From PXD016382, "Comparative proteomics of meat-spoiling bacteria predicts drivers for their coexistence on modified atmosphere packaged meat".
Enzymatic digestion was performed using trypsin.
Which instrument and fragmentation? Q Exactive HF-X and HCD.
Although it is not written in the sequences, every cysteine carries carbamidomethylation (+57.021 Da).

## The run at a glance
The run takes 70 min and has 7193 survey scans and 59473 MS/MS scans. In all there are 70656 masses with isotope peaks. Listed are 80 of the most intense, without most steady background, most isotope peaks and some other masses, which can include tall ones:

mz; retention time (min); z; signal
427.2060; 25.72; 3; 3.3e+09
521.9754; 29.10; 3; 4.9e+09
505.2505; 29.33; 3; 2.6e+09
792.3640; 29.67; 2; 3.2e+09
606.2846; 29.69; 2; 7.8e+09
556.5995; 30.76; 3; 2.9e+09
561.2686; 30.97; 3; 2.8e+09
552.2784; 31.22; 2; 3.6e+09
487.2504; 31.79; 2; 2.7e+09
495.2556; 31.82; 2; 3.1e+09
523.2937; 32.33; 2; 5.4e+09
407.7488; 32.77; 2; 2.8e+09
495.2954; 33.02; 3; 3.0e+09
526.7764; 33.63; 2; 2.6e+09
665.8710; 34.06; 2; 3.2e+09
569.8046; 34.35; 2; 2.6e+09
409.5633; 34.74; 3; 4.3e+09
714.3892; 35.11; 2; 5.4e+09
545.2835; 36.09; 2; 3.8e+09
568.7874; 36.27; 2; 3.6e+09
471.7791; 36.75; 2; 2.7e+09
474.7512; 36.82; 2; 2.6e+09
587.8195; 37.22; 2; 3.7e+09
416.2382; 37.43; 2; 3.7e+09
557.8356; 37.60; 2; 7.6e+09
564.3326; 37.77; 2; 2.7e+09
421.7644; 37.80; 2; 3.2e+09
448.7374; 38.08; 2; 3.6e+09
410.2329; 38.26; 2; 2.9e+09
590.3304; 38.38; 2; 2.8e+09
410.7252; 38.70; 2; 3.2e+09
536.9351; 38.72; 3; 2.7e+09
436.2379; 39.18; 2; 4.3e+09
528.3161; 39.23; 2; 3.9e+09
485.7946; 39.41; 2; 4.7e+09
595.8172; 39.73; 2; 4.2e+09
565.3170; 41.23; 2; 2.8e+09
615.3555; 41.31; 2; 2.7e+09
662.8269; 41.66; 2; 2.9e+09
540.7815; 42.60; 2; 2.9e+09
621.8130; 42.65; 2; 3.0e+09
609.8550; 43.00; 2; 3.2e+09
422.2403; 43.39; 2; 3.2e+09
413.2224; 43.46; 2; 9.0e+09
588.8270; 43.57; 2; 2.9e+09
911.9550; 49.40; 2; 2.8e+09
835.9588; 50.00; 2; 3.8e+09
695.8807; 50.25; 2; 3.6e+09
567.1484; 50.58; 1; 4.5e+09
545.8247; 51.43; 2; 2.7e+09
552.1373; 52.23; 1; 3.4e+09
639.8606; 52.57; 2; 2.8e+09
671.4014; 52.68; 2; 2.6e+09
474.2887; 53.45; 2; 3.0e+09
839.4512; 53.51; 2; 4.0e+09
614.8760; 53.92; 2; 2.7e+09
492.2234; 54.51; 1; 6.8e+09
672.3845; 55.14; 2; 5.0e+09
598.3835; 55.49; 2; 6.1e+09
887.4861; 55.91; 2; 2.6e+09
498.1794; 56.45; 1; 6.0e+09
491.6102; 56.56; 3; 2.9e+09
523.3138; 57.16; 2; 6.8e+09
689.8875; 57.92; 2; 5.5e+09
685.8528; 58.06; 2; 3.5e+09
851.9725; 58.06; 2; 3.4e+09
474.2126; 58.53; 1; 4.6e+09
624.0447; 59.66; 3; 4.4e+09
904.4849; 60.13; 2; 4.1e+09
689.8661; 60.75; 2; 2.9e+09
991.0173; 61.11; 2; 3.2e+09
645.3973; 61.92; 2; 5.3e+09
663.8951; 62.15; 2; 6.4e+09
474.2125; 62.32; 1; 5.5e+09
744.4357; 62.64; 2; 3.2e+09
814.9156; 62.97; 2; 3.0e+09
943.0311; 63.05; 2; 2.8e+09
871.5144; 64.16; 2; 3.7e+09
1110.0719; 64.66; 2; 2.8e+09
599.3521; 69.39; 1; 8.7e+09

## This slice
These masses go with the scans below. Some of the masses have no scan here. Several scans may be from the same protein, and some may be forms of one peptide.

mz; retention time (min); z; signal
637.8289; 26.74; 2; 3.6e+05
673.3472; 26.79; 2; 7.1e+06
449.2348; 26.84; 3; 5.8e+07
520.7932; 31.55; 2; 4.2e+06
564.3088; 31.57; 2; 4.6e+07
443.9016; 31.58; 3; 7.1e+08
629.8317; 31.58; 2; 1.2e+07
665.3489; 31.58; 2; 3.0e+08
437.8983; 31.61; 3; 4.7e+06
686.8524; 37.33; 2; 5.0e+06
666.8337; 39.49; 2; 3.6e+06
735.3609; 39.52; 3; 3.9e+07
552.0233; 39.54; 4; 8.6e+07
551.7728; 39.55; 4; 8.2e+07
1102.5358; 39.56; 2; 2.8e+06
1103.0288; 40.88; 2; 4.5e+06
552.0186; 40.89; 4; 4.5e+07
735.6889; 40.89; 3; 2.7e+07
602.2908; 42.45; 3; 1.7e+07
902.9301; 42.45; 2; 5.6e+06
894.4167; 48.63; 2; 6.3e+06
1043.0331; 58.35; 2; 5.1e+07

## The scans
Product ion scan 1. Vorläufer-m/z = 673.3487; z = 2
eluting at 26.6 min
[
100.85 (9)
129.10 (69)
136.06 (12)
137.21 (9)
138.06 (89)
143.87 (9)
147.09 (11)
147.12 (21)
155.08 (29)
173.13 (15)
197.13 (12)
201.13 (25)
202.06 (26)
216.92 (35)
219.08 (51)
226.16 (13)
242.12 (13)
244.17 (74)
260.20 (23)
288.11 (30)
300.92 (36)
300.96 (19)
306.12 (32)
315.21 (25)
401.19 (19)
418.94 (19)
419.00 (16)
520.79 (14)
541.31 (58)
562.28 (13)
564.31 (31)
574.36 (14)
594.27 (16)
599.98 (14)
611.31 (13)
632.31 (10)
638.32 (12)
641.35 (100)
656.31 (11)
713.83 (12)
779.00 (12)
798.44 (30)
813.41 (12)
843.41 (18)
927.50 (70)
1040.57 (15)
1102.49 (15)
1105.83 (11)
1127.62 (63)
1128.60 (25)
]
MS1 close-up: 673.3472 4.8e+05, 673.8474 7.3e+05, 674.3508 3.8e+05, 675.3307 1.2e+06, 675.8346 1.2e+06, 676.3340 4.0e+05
Likeliest peptide: AM(+15.99)SIEEKPEAPK
ID confidence: almost certain, 99%
Source protein: Glucose-1-phosphate thymidylyltransferase (rfbA, A0A2R7ZXY9)
Assignments: y1 147.12, y2 244.17, y3 315.21, y5 541.31, y7 798.44, y8 927.50, y9 1040.57, y9 2+ 520.79, y10 1127.62, y10 2+ 564.31, b2 219.08, b3 306.12, y1-H2O 129.10, y2-H2O 226.16, b2-CH4SO 155.08, b3-CH4SO 242.12, b3-H2O 288.11, b4-H2O 401.19, prec-CH4SO 2+ 641.35

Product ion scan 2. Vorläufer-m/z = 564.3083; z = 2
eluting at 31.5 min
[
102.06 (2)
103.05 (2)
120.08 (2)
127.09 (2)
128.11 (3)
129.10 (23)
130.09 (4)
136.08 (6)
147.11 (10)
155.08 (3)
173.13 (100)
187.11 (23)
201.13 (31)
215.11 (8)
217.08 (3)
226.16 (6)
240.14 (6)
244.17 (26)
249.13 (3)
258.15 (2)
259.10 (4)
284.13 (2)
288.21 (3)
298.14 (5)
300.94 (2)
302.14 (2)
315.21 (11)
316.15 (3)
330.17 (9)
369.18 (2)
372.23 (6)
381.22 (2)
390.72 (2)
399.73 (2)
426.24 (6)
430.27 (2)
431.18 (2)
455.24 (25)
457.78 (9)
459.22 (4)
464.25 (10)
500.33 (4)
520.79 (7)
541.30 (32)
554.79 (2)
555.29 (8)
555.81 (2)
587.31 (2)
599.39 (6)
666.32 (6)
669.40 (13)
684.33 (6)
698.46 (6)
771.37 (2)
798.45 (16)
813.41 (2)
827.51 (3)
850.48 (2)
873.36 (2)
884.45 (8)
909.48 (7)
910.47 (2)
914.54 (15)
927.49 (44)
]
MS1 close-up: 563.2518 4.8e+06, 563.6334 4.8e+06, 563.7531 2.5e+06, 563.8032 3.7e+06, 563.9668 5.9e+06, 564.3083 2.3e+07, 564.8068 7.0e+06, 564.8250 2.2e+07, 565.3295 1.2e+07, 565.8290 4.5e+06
Against scan 1, this peptide measures about 218.08 Da lighter. The peaks in common include that scan's y1, y2, y3, y5, y7, y8 and y9 2+.
Likeliest peptide: SIEEKPEAPK
ID confidence: almost certain, 99%
Source protein: Glucose-1-phosphate thymidylyltransferase (rfbA, A0A2R7ZXY9)
Assignments: y1 147.11, y2 244.17, y3 315.21, y5 541.30, y6 669.40, y7 798.45, y7 2+ 399.73, y8 927.49, y8 2+ 464.25, y9 2+ 520.79, b2 201.13, b3 330.17, b4 459.22, b5 587.31, b7 813.41, b8 884.45, y1-H2O 129.10, y1-NH3 130.09, y2-H2O 226.16, y4-H2O 426.24, y7-H2O 2+ 390.72, y8-H2O 909.48, y8-NH3 910.47, y8-H2O 2+ 455.24, a2 173.13, internal EK-H2O 240.14, internal EK 258.15, internal EE 259.10, internal PEA 298.14, imm(E) 102.06

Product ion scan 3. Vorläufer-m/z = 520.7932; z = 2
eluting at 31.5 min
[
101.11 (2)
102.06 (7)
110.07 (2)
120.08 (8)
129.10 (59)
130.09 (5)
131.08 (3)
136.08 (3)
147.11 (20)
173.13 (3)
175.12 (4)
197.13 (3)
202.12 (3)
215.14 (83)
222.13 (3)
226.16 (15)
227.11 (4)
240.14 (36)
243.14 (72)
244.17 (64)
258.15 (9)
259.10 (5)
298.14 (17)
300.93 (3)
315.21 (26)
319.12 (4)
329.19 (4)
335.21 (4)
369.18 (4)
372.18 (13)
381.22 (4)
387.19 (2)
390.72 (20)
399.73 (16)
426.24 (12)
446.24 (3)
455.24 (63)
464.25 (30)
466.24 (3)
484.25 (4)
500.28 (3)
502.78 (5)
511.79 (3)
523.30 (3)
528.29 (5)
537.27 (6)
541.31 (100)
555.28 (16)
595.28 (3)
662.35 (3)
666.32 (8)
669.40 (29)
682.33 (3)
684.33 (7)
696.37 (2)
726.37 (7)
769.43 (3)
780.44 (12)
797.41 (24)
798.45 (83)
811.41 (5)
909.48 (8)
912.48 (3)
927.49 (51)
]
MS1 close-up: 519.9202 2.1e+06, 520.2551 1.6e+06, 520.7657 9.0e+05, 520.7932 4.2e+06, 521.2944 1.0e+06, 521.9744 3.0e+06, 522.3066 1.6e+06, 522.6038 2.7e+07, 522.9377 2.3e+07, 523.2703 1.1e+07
Relative to scan 2, the neutral mass is about 87.03 Da lighter. The two peak together, so the shorter may have broken off the longer in the ion source. Recurring here: scan 2's y2, y3, y5, y6, y7, y7 2+, y8 and y8 2+. Moved by the same mass: scan 2's b3 to 243.14 (b2 here), b4 to 372.18 (b3 here), b5 to 500.28 (b4 here), b7 to 726.37 (b6 here), b8 to 797.41 (b7 here).
Likeliest peptide: IEEKPEAPK
ID confidence: almost certain, 99%
Source protein: Glucose-1-phosphate thymidylyltransferase (rfbA, A0A2R7ZXY9)
Assignments: y1 147.11, y2 244.17, y3 315.21, y5 541.31, y6 669.40, y6 2+ 335.21, y7 798.45, y7 2+ 399.73, y8 927.49, y8 2+ 464.25, b2 243.14, b3 372.18, b4 500.28, b6 726.37, b7 797.41, y1-H2O 129.10, y1-NH3 130.09, y2-H2O 226.16, y4-H2O 426.24, y5-H2O 523.30, y7-H2O 780.44, y7-H2O 2+ 390.72, y8-H2O 909.48, y8-H2O 2+ 455.24, a2 215.14, prec-H2O 2+ 511.79, internal PE 227.11, internal EK-H2O 240.14, internal EK 258.15, internal EE 259.10, internal PEA 298.14, internal EEK-H2O 369.18, internal EEK 387.19, internal EEKP 484.25, imm(K) 101.11, imm(E) 102.06

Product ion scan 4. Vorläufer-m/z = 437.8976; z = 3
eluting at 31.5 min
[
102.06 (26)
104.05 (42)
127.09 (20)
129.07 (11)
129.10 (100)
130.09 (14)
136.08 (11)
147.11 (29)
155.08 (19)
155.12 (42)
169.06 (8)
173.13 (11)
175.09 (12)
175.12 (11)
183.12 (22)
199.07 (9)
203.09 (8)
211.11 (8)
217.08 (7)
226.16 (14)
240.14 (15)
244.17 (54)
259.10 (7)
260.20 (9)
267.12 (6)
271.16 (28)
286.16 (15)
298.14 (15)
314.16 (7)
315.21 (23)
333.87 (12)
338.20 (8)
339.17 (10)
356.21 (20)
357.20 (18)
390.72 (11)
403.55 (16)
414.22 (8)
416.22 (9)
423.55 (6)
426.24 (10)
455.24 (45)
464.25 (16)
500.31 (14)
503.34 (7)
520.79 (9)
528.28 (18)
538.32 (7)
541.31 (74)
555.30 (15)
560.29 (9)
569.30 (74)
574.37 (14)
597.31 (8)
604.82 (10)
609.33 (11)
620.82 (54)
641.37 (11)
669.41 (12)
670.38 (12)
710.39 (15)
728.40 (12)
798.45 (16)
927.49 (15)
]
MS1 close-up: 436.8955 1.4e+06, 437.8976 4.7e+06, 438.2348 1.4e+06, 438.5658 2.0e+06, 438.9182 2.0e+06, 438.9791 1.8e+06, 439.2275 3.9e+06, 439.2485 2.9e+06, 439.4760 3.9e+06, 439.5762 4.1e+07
Against scan 1, this peptide measures about 34.01 Da lighter. Recurring here: scan 1's y1, y2, y3, y5, y7, y8 and y9 2+.
Likeliest peptide: AMS(-18.01)IEEKPEAPK
ID confidence: highly likely, 90%
Source protein: Glucose-1-phosphate thymidylyltransferase (rfbA, A0A2R7ZXY9)
Assignments: y1 147.11, y2 244.17, y3 315.21, y5 541.31, y5 2+ 271.16, y6 669.41, y7 798.45, y8 927.49, y8 2+ 464.25, y9 2+ 520.79, y11 2+ 620.82, y11 3+ 414.22, b2 203.09, y1-H2O 129.10, y1-NH3 130.09, y2-H2O 226.16, y4-H2O 426.24, y7-H2O 2+ 390.72, a2 175.09, internal PEA 298.14, internal MS(-18.01)I 314.16, imm(E) 102.06, imm(M) 104.05

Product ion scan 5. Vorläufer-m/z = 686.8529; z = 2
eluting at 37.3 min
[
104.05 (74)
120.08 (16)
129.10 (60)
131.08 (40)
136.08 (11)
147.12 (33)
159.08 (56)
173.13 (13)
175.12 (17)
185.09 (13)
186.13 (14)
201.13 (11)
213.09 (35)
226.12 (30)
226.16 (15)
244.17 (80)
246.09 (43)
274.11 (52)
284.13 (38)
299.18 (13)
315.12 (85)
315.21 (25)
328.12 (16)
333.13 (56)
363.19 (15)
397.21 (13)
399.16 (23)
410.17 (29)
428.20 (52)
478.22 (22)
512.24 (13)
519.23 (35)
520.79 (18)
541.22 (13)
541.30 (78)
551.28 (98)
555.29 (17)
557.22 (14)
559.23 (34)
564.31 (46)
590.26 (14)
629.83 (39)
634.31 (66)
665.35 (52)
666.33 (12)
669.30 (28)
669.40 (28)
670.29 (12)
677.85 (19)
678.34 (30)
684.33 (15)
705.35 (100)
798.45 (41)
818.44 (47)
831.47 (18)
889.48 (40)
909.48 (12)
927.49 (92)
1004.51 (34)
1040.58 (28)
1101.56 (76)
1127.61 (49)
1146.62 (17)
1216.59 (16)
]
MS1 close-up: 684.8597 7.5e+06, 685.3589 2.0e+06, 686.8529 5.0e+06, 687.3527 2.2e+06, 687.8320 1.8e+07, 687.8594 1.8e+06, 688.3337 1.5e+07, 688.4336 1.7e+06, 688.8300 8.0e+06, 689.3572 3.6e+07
Relative to scan 1, the neutral mass is about 27.01 Da heavier. Shared peaks include scan 1's y3, y5, y7, y8, y9, y9 2+, y10 and y10 2+. Moved by the same mass: scan 1's b2 to 246.09, b3 to 333.13.
Likeliest peptide: (+43.01)-AMSIEEKPEAPK
ID confidence: highly likely, 90%
Source protein: Glucose-1-phosphate thymidylyltransferase (rfbA, A0A2R7ZXY9)
Assignments: y1 147.12, y2 244.17, y3 315.21, y5 541.30, y6 669.40, y7 798.45, y8 927.49, y9 1040.58, y9 2+ 520.79, y10 1127.61, y10 2+ 564.31, y11 2+ 629.83, b2 246.09, b3 333.13, y1-H2O 129.10, y2-H2O 226.16, y8-H2O 909.48, b3-H2O 315.12, prec-H2O 2+ 677.85, prec-NH3 2+ 678.34, internal SI-CO 173.13, internal SI 201.13, imm(M) 104.05

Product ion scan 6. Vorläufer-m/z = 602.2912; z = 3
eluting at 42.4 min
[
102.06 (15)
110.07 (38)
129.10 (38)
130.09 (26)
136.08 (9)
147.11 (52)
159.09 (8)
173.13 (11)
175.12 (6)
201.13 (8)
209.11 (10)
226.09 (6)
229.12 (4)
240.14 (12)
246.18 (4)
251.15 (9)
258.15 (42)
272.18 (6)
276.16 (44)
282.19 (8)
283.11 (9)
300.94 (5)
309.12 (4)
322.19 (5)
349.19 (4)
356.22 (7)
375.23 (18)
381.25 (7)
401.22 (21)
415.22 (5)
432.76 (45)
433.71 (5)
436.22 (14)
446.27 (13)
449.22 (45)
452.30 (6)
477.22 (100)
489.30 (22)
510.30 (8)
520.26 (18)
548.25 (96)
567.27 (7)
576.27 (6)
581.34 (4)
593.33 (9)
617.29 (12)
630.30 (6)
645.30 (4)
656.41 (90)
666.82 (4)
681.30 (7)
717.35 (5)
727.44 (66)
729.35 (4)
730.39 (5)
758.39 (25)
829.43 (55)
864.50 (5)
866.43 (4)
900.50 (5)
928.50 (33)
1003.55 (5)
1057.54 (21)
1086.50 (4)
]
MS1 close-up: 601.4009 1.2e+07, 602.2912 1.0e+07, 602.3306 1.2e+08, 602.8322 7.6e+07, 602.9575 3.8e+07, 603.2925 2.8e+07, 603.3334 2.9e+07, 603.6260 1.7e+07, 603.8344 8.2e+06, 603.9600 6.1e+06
Likeliest peptide: ENGATVFGYHVNDPER
ID confidence: highly likely, 90%
Source protein: Glucose-1-phosphate thymidylyltransferase (rfbA, A0A2R7ZXY9)
Assignments: y1 175.12, y3 401.22, y5 630.30, y6 729.35, y7 866.43, y7 2+ 433.71, y9 1086.50, y10 2+ 617.29, y11 2+ 666.82, y12 2+ 717.35, b12 2+ 645.30, b2-H2O 226.09, b3-H2O 283.11, a1 102.06, imm(H) 110.07, imm(Y) 136.08

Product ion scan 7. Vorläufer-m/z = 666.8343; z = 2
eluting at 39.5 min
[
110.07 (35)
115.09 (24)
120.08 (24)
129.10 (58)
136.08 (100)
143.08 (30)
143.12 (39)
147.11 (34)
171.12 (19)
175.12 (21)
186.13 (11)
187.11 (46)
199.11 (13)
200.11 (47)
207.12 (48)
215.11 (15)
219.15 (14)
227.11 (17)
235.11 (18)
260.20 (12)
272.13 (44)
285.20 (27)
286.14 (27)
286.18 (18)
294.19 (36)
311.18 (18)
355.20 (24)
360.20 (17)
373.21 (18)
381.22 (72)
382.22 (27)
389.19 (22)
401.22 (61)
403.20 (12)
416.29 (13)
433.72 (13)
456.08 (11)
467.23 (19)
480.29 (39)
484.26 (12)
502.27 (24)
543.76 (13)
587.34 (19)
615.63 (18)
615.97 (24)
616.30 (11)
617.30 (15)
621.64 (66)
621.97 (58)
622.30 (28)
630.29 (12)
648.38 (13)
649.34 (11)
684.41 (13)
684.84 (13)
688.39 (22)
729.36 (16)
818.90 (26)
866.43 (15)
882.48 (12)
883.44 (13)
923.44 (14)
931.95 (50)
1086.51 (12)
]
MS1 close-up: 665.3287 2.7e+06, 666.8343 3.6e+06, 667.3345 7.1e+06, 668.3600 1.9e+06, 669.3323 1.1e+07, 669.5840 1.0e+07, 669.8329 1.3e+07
Compared with scan 6, the neutral mass is about 472.20 Da lighter. The peaks in common include that scan's y1, y3, y5, y6, y7, y7 2+, y9 and y10 2+.
Likeliest peptide: VFGYHVNDPER
ID confidence: more likely than not, 80%
Source protein: Glucose-1-phosphate thymidylyltransferase (rfbA, A0A2R7ZXY9), if the peptide is right
Assignments: y1 175.12, y3 401.22, y5 630.29, y6 729.36, y7 866.43, y7 2+ 433.72, y9 1086.51, y9 2+ 543.76, y10 2+ 617.30, b4 467.23, a2 219.15, imm(H) 110.07, imm(F) 120.08, imm(Y) 136.08

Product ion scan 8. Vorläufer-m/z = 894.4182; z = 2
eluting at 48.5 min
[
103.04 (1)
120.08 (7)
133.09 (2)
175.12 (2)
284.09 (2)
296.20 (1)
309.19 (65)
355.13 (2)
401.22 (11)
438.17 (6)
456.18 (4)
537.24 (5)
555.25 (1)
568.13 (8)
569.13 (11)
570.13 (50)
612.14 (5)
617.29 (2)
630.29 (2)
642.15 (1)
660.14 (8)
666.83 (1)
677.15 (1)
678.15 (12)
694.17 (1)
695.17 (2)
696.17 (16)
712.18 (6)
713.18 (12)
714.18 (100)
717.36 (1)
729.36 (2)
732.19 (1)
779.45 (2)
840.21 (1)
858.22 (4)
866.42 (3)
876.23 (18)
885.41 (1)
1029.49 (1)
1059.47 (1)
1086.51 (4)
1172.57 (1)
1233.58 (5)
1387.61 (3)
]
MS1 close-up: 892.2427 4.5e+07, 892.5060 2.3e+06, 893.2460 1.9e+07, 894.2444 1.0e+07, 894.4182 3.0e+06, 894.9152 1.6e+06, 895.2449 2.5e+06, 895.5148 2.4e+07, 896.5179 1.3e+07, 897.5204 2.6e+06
Relative to scan 6, this peptide measures about 17.03 Da lighter. Shared peaks include scan 6's y3, y5, y6, y7, y9, y10 2+, y11 2+ and y12 2+.
Likeliest peptide: EN(-17.03)GATVFGYHVNDPER
ID confidence: more likely than not, 70%
Source protein: Glucose-1-phosphate thymidylyltransferase (rfbA, A0A2R7ZXY9), if the peptide is right
Assignments: y1 175.12, y3 401.22, y5 630.29, y6 729.36, y7 866.42, y8 1029.49, y9 1086.51, y10 1233.58, y10 2+ 617.29, y11 2+ 666.83, y12 2+ 717.36, b3 284.09, b4 355.13, b5 456.18, b6 555.25, b10 1059.47, b13 1387.61, b5-H2O 438.17, b6-H2O 537.24, prec-H2O 2+ 885.41, imm(F) 120.08

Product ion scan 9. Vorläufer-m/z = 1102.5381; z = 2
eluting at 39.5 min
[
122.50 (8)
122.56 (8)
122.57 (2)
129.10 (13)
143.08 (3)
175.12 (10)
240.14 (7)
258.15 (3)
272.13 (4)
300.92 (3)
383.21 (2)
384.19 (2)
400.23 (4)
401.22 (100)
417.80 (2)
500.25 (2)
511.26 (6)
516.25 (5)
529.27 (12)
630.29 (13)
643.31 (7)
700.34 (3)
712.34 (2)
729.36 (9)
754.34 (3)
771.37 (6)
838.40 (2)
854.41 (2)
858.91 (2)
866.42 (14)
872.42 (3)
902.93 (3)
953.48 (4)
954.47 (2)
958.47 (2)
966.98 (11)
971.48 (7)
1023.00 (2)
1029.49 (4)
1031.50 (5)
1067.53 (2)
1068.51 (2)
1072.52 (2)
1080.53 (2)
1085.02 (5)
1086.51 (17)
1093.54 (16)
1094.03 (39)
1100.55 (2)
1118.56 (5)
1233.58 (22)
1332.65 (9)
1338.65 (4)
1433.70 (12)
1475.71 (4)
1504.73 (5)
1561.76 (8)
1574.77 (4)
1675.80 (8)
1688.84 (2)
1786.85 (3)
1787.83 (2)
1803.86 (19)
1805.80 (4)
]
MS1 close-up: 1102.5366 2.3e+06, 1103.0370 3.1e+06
Against scan 6, this peptide measures about 399.21 Da heavier. The peaks in common include scan 6's y1, y3, y5, y6, y7 and y9.
Likeliest peptide: AAEKENGATVFGYHVNDPER
ID confidence: almost certain, 99%
Source protein: Glucose-1-phosphate thymidylyltransferase (rfbA, A0A2R7ZXY9)
Assignments: y1 175.12, y3 401.22, y4 516.25, y5 630.29, y6 729.36, y7 866.42, y8 1029.49, y9 1086.51, y10 1233.58, y11 1332.65, y12 1433.70, y13 1504.73, y14 1561.76, y15 1675.80, y15 2+ 838.40, y16 2+ 902.93, y17 2+ 966.98, y18 2+ 1031.50, b2 143.08, b3 272.13, b4 400.23, b5 529.27, b6 643.31, b7 700.34, b8 771.37, b9 872.42, b11 1118.56, b13 1338.65, b14 1475.71, b15 1574.77, b16 1688.84, b17 1803.86, y3-H2O 383.21, y3-NH3 384.19, y9-H2O 1068.51, y16-H2O 1786.85, y16-NH3 1787.83, y17-NH3 2+ 958.47, b5-H2O 511.26, b8-NH3 754.34, b9-H2O 854.41, b10-H2O 953.48, b10-NH3 954.47, b11-H2O 1100.55, prec-H2O 2+ 1093.54, prec-NH3 2+ 1094.03, internal EK-H2O 240.14, internal EK 258.15

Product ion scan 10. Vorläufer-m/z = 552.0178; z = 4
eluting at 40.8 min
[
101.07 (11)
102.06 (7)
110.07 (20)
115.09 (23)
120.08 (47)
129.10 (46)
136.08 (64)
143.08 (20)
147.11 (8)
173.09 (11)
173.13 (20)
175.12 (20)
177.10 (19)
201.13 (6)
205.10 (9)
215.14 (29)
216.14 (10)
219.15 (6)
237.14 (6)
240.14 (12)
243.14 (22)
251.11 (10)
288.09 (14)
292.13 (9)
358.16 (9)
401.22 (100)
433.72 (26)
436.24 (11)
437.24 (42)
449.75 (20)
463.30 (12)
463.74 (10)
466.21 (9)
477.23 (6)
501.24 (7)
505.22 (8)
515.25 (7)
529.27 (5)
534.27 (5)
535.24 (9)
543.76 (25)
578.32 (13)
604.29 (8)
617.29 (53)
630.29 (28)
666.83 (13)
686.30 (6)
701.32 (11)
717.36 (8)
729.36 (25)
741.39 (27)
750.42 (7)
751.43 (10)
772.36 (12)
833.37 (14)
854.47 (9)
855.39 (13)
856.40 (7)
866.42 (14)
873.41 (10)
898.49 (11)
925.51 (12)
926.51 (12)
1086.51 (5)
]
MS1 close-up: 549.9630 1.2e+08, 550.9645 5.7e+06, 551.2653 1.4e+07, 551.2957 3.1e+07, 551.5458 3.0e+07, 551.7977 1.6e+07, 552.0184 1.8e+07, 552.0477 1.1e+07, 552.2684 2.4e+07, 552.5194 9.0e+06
Compared with scan 9, the neutral mass is about 0.98 Da heavier. Shared peaks include that scan's b2, b5, y1, y3, y5, y6, y7 and y9. Shifted by that mass: that scan's b7 to 701.32, b8 to 772.36, b9 to 873.41.
Likeliest peptide: AAEKEN(+0.98)GATVFGYHVNDPER
ID confidence: highly likely, 95%
Source protein: Glucose-1-phosphate thymidylyltransferase (rfbA, A0A2R7ZXY9)
Assignments: y1 175.12, y3 401.22, y5 630.29, y6 729.36, y7 866.42, y7 2+ 433.72, y8 2+ 515.25, y9 1086.51, y9 2+ 543.76, y10 2+ 617.29, y11 2+ 666.83, y12 2+ 717.36, b2 143.08, b5 529.27, b7 701.32, b8 772.36, b9 873.41, y9-NH3 2+ 535.24, b9-H2O 855.39, a2 115.09, internal AT 173.09, internal TV-CO 173.13, internal FG-CO 177.10, internal TV 201.13, internal FG 205.10, internal HV 237.14, internal GYH 358.16, internal HVND 466.21, internal FGYH 505.22, imm(E) 102.06, imm(H) 110.07, imm(F) 120.08, imm(Y) 136.08

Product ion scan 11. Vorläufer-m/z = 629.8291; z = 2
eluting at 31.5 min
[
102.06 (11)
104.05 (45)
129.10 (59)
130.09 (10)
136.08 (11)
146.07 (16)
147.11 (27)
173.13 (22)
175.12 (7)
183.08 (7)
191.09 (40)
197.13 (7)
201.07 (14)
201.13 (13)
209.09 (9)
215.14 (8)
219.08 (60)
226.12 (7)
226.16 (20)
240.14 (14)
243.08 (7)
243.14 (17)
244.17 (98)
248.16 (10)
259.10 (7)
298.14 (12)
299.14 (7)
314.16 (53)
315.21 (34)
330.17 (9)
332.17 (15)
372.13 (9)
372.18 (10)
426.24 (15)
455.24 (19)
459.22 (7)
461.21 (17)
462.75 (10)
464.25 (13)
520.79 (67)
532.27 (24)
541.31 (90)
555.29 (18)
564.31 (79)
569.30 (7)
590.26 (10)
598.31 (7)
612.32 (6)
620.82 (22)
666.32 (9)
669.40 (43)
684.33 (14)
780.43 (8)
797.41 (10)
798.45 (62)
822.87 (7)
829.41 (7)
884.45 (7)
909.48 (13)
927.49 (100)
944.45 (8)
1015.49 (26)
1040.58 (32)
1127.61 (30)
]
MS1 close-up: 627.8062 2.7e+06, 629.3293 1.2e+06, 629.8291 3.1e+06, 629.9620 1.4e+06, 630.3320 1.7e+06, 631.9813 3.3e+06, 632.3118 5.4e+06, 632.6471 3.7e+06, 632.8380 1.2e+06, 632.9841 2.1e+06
Relative to scan 2, this peptide measures about 131.04 Da heavier. The two peak together, so the shorter may have broken off the longer in the ion source. Recurring here: that scan's y2, y3, y5, y6, y7, y8, y8 2+ and y9 2+. Shifted by that mass: that scan's b2 to 332.17 (b3 here), b3 to 461.21 (b4 here), b4 to 590.26 (b5 here), b7 to 944.45 (b8 here), b8 to 1015.49 (b9 here).
Likeliest peptide: MSIEEKPEAPK
ID confidence: almost certain, 99%
Source protein: Glucose-1-phosphate thymidylyltransferase (rfbA, A0A2R7ZXY9)
Assignments: y1 147.11, y2 244.17, y3 315.21, y5 541.31, y6 669.40, y7 798.45, y8 927.49, y8 2+ 464.25, y9 1040.58, y9 2+ 520.79, y10 1127.61, y10 2+ 564.31, b2 219.08, b3 332.17, b4 461.21, b5 590.26, b8 944.45, b9 1015.49, y1-H2O 129.10, y1-NH3 130.09, y2-H2O 226.16, y4-H2O 426.24, y7-H2O 780.43, y8-H2O 909.48, y8-H2O 2+ 455.24, b2-H2O 201.07, b3-H2O 314.16, a2 191.09, prec-H2O 2+ 620.82, internal SI-CO 173.13, internal SI 201.13, internal IE-CO 215.14, internal IE 243.14, internal EE 259.10, internal PEA 298.14, internal SIE 330.17, internal IEE 372.18, internal SIEE 459.22, imm(E) 102.06, imm(M) 104.05

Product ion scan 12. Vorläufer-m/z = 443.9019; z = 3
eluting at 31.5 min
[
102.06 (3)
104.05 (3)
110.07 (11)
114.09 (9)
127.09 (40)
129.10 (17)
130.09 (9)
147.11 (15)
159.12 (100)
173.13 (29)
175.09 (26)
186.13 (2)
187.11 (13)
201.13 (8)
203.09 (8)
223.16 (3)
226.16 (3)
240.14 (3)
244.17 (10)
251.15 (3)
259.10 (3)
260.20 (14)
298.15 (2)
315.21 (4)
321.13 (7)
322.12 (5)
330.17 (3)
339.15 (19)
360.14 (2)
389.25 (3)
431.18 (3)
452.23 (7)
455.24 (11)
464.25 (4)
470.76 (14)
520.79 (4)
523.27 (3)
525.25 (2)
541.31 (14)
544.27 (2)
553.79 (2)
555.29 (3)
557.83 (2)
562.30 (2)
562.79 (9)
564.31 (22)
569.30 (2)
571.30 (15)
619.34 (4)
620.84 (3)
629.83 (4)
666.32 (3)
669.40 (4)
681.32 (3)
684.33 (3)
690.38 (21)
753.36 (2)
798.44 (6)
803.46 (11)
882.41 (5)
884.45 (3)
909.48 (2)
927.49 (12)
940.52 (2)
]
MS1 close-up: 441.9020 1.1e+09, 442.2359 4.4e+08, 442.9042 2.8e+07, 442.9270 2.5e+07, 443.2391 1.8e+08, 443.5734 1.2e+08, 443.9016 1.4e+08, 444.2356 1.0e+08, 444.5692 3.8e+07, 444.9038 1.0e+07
Against scan 1, this peptide measures about 16.00 Da lighter. The peaks in common include scan 1's y1, y2, y3, y5, y7, y8, y9 2+ and y10 2+. Shifted by that mass: that scan's b2 to 203.09.
Likeliest peptide: AMSIEEKPEAPK
ID confidence: almost certain, 99%
Source protein: Glucose-1-phosphate thymidylyltransferase (rfbA, A0A2R7ZXY9)
Assignments: y1 147.11, y2 244.17, y3 315.21, y5 541.31, y6 669.40, y7 798.44, y8 927.49, y8 2+ 464.25, y9 2+ 520.79, y10 2+ 564.31, y11 2+ 629.83, b2 203.09, y1-H2O 129.10, y1-NH3 130.09, y2-H2O 226.16, y8-H2O 909.48, y8-H2O 2+ 455.24, a2 175.09, internal PEA 298.15, internal SIE 330.17, imm(E) 102.06, imm(M) 104.05
Probably co-isolated: SVSNHIATEEIK, 3+, precursor 443.24. Ions: b2 187.11, y2 260.20, y3 389.25, b5 525.25, y5 619.34, y6 690.38, y7 803.46, y8 940.52

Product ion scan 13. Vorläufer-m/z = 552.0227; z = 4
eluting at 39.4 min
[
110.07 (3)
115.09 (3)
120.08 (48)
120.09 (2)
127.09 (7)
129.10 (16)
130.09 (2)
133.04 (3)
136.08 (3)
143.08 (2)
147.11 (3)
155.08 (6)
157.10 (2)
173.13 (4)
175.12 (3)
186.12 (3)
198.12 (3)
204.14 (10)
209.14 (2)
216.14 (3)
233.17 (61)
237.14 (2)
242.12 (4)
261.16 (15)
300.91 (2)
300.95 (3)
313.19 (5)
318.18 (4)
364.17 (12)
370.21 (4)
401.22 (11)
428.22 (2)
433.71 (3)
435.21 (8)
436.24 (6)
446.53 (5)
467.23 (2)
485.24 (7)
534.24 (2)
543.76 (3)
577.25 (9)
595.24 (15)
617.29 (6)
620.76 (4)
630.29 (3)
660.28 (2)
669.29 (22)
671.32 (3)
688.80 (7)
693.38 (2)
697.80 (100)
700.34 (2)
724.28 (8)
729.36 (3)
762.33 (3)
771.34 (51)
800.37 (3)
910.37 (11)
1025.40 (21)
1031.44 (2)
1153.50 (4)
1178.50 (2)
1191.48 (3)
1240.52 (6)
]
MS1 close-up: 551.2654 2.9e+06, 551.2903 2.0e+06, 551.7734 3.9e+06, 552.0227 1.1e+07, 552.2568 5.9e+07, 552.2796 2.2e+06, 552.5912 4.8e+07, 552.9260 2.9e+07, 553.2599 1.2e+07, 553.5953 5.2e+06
Likeliest peptide: AAEKENGATVFGYHVNDPER selected as M+1
ID confidence: highly likely, 90%
Source protein: Glucose-1-phosphate thymidylyltransferase (rfbA, A0A2R7ZXY9)
Assignments: y1 175.12, y3 401.22, y5 630.29, y6 729.36, y7 2+ 433.71, y9 2+ 543.76, y10 2+ 617.29, b2 143.08, b7 700.34, a2 115.09, imm(H) 110.07, imm(F) 120.08, imm(Y) 136.08

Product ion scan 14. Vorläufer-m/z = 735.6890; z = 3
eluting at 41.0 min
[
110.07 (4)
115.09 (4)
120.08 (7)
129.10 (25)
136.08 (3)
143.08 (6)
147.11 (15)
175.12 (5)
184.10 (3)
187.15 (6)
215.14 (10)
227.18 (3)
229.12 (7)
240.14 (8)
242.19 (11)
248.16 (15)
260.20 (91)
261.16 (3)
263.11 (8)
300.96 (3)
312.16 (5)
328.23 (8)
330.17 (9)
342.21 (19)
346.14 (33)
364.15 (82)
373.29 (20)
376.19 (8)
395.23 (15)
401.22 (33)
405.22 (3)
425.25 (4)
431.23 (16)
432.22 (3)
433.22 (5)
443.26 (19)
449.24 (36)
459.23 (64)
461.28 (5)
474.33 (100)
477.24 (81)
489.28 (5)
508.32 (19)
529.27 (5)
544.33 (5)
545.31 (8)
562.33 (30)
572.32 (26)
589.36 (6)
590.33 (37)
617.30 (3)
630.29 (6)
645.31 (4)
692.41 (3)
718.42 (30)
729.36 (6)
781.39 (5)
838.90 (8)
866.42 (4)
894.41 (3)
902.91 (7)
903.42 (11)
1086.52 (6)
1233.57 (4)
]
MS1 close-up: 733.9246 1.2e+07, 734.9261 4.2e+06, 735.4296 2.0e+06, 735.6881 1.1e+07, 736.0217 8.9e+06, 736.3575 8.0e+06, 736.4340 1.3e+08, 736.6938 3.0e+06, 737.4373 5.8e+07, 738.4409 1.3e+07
The same neutral mass as scan 10, in a different charge state and at about the same time. Recurring here: that scan's b5, y1, y3, y5, y6, y7, y9 and y10 2+.
Likeliest peptide: AAEKEN(+0.98)GATVFGYHVNDPER
ID confidence: highly likely, 90%
Source protein: Glucose-1-phosphate thymidylyltransferase (rfbA, A0A2R7ZXY9)
Assignments: y1 175.12, y3 401.22, y5 630.29, y6 729.36, y7 866.42, y9 1086.52, y10 1233.57, y10 2+ 617.30, y14 2+ 781.39, y15 2+ 838.90, y16 2+ 903.42, y17 3+ 645.31, b2 143.08, b5 529.27, b17 2+ 902.91, b17-NH3 2+ 894.41, a2 115.09, imm(H) 110.07, imm(F) 120.08, imm(Y) 136.08

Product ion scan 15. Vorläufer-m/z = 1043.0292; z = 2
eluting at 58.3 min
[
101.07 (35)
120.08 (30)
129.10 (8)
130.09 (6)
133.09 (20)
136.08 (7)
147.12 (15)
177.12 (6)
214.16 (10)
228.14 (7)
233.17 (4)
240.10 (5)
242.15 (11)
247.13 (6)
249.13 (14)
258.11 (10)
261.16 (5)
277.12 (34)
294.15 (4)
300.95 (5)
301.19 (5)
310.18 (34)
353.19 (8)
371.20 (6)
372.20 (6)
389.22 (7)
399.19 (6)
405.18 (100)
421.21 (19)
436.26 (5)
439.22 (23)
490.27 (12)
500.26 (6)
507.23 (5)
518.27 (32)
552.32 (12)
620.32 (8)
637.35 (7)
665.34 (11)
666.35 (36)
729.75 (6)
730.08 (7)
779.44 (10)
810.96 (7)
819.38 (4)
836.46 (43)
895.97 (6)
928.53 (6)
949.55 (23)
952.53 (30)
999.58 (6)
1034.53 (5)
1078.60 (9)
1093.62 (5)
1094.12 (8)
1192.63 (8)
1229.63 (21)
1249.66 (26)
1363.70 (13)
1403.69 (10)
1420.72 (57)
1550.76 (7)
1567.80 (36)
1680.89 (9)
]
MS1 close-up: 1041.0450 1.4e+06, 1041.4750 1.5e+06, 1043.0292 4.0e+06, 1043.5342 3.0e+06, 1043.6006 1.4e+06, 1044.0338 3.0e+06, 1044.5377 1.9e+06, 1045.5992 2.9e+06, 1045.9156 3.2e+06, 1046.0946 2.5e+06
Likeliest peptide: FEQLFGNGNELGLNIEYK
ID confidence: almost certain, 99%
Source protein: Glucose-1-phosphate thymidylyltransferase (rfbA, A0A2R7ZXY9)
Assignments: y1 147.12, y2 310.18, y3 439.22, y5 666.35, y6 779.44, y7 836.46, y8 949.55, y9 1078.60, y10 1192.63, y11 1249.66, y12 1363.70, y13 1420.72, y14 1567.80, y15 1680.89, b2 277.12, b3 405.18, b4 518.27, b5 665.34, y1-H2O 129.10, y1-NH3 130.09, y3-H2O 421.21, y13-NH3 1403.69, y14-NH3 1550.76, y16-H2O 2+ 895.97, b4-H2O 500.26, b7-NH3 819.38, a2 249.13, a4 490.27, a5 637.35, prec-NH3 2+ 1034.53, internal QL-CO 214.16, internal LN 228.14, internal LF-CO 233.17, internal EQ-H2O 240.10, internal QL 242.15, internal EQ 258.11, internal LF 261.16, internal EQL-H2O 353.19, internal EQL 371.20, internal QLF 389.22, imm(Q) 101.07, imm(F) 120.08, imm(Y) 136.08

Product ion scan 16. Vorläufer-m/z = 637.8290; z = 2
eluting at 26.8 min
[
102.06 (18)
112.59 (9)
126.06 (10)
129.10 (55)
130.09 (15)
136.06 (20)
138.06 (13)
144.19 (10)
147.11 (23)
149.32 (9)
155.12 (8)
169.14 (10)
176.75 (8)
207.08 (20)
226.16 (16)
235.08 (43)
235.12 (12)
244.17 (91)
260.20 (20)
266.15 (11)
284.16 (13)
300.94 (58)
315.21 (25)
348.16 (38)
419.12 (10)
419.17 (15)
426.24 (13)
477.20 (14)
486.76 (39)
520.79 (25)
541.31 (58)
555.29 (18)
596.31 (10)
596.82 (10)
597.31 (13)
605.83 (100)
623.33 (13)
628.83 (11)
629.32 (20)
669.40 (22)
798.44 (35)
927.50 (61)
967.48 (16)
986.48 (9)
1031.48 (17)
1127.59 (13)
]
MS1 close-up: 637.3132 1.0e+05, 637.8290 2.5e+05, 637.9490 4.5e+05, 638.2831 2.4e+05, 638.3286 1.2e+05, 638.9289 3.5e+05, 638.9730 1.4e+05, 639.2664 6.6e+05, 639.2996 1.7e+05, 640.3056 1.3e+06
Against scan 11, this peptide measures about 16.00 Da heavier. The peaks in common include that scan's y2, y3, y5, y6, y7, y8, y9 2+ and y10. Shifted by that mass: that scan's b2 to 235.08, b3 to 348.16, b4 to 477.20, b9 to 1031.48.
Likeliest peptide: M(+15.99)SIEEKPEAPK
ID confidence: almost certain, 99%
Source protein: Glucose-1-phosphate thymidylyltransferase (rfbA, A0A2R7ZXY9)
Assignments: y1 147.11, y2 244.17, y3 315.21, y5 541.31, y6 669.40, y7 798.44, y8 927.50, y9 2+ 520.79, y10 1127.59, b2 235.08, b3 348.16, b4 477.20, b9 1031.48, y1-H2O 129.10, y1-NH3 130.09, y2-H2O 226.16, y4-H2O 426.24, b3-CH4SO 284.16, b9-CH4SO 967.48, a2 207.08, prec-CH4SO 2+ 605.83, prec-H2O 2+ 628.83, prec-NH3 2+ 629.32, imm(E) 102.06

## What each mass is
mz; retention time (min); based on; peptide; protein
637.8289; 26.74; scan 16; M(+15.99)SIEEKPEAPK; rfbA
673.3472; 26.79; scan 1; AM(+15.99)SIEEKPEAPK; rfbA
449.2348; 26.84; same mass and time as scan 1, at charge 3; AM(+15.99)SIEEKPEAPK; rfbA
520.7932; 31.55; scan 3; IEEKPEAPK; rfbA
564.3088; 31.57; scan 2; SIEEKPEAPK; rfbA
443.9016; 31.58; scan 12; AMSIEEKPEAPK; rfbA
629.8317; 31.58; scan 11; MSIEEKPEAPK; rfbA
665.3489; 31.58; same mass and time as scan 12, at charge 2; AMSIEEKPEAPK; rfbA
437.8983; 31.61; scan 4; AMS(-18.01)IEEKPEAPK; rfbA
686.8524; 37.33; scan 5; (+43.01)-AMSIEEKPEAPK; rfbA
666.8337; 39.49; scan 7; VFGYHVNDPER (uncertain); rfbA, if the peptide is right
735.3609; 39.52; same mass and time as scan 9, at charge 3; AAEKENGATVFGYHVNDPER; rfbA
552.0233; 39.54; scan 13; AAEKENGATVFGYHVNDPER selected as M+1; rfbA
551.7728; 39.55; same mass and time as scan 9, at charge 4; AAEKENGATVFGYHVNDPER; rfbA
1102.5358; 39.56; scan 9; AAEKENGATVFGYHVNDPER; rfbA
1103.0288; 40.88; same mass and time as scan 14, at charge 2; AAEKEN(+0.98)GATVFGYHVNDPER; rfbA
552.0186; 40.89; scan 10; AAEKEN(+0.98)GATVFGYHVNDPER; rfbA
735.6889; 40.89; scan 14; AAEKEN(+0.98)GATVFGYHVNDPER; rfbA
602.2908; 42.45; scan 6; ENGATVFGYHVNDPER; rfbA
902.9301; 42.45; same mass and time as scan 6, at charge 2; ENGATVFGYHVNDPER; rfbA
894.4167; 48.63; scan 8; EN(-17.03)GATVFGYHVNDPER (uncertain); rfbA, if the peptide is right
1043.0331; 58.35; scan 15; FEQLFGNGNELGLNIEYK; rfbA

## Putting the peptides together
- Scans 1, 2, 3, 4, 5, 6, 9, 10, 11, 12, 13, 14, 15 and 16: 7 peptides of Glucose-1-phosphate thymidylyltransferase (rfbA, A0A2R7ZXY9). These scans cover residues 61-78, 123-142 and 154-165 of its 290 residues. Scans 7 and 8 may belong here too.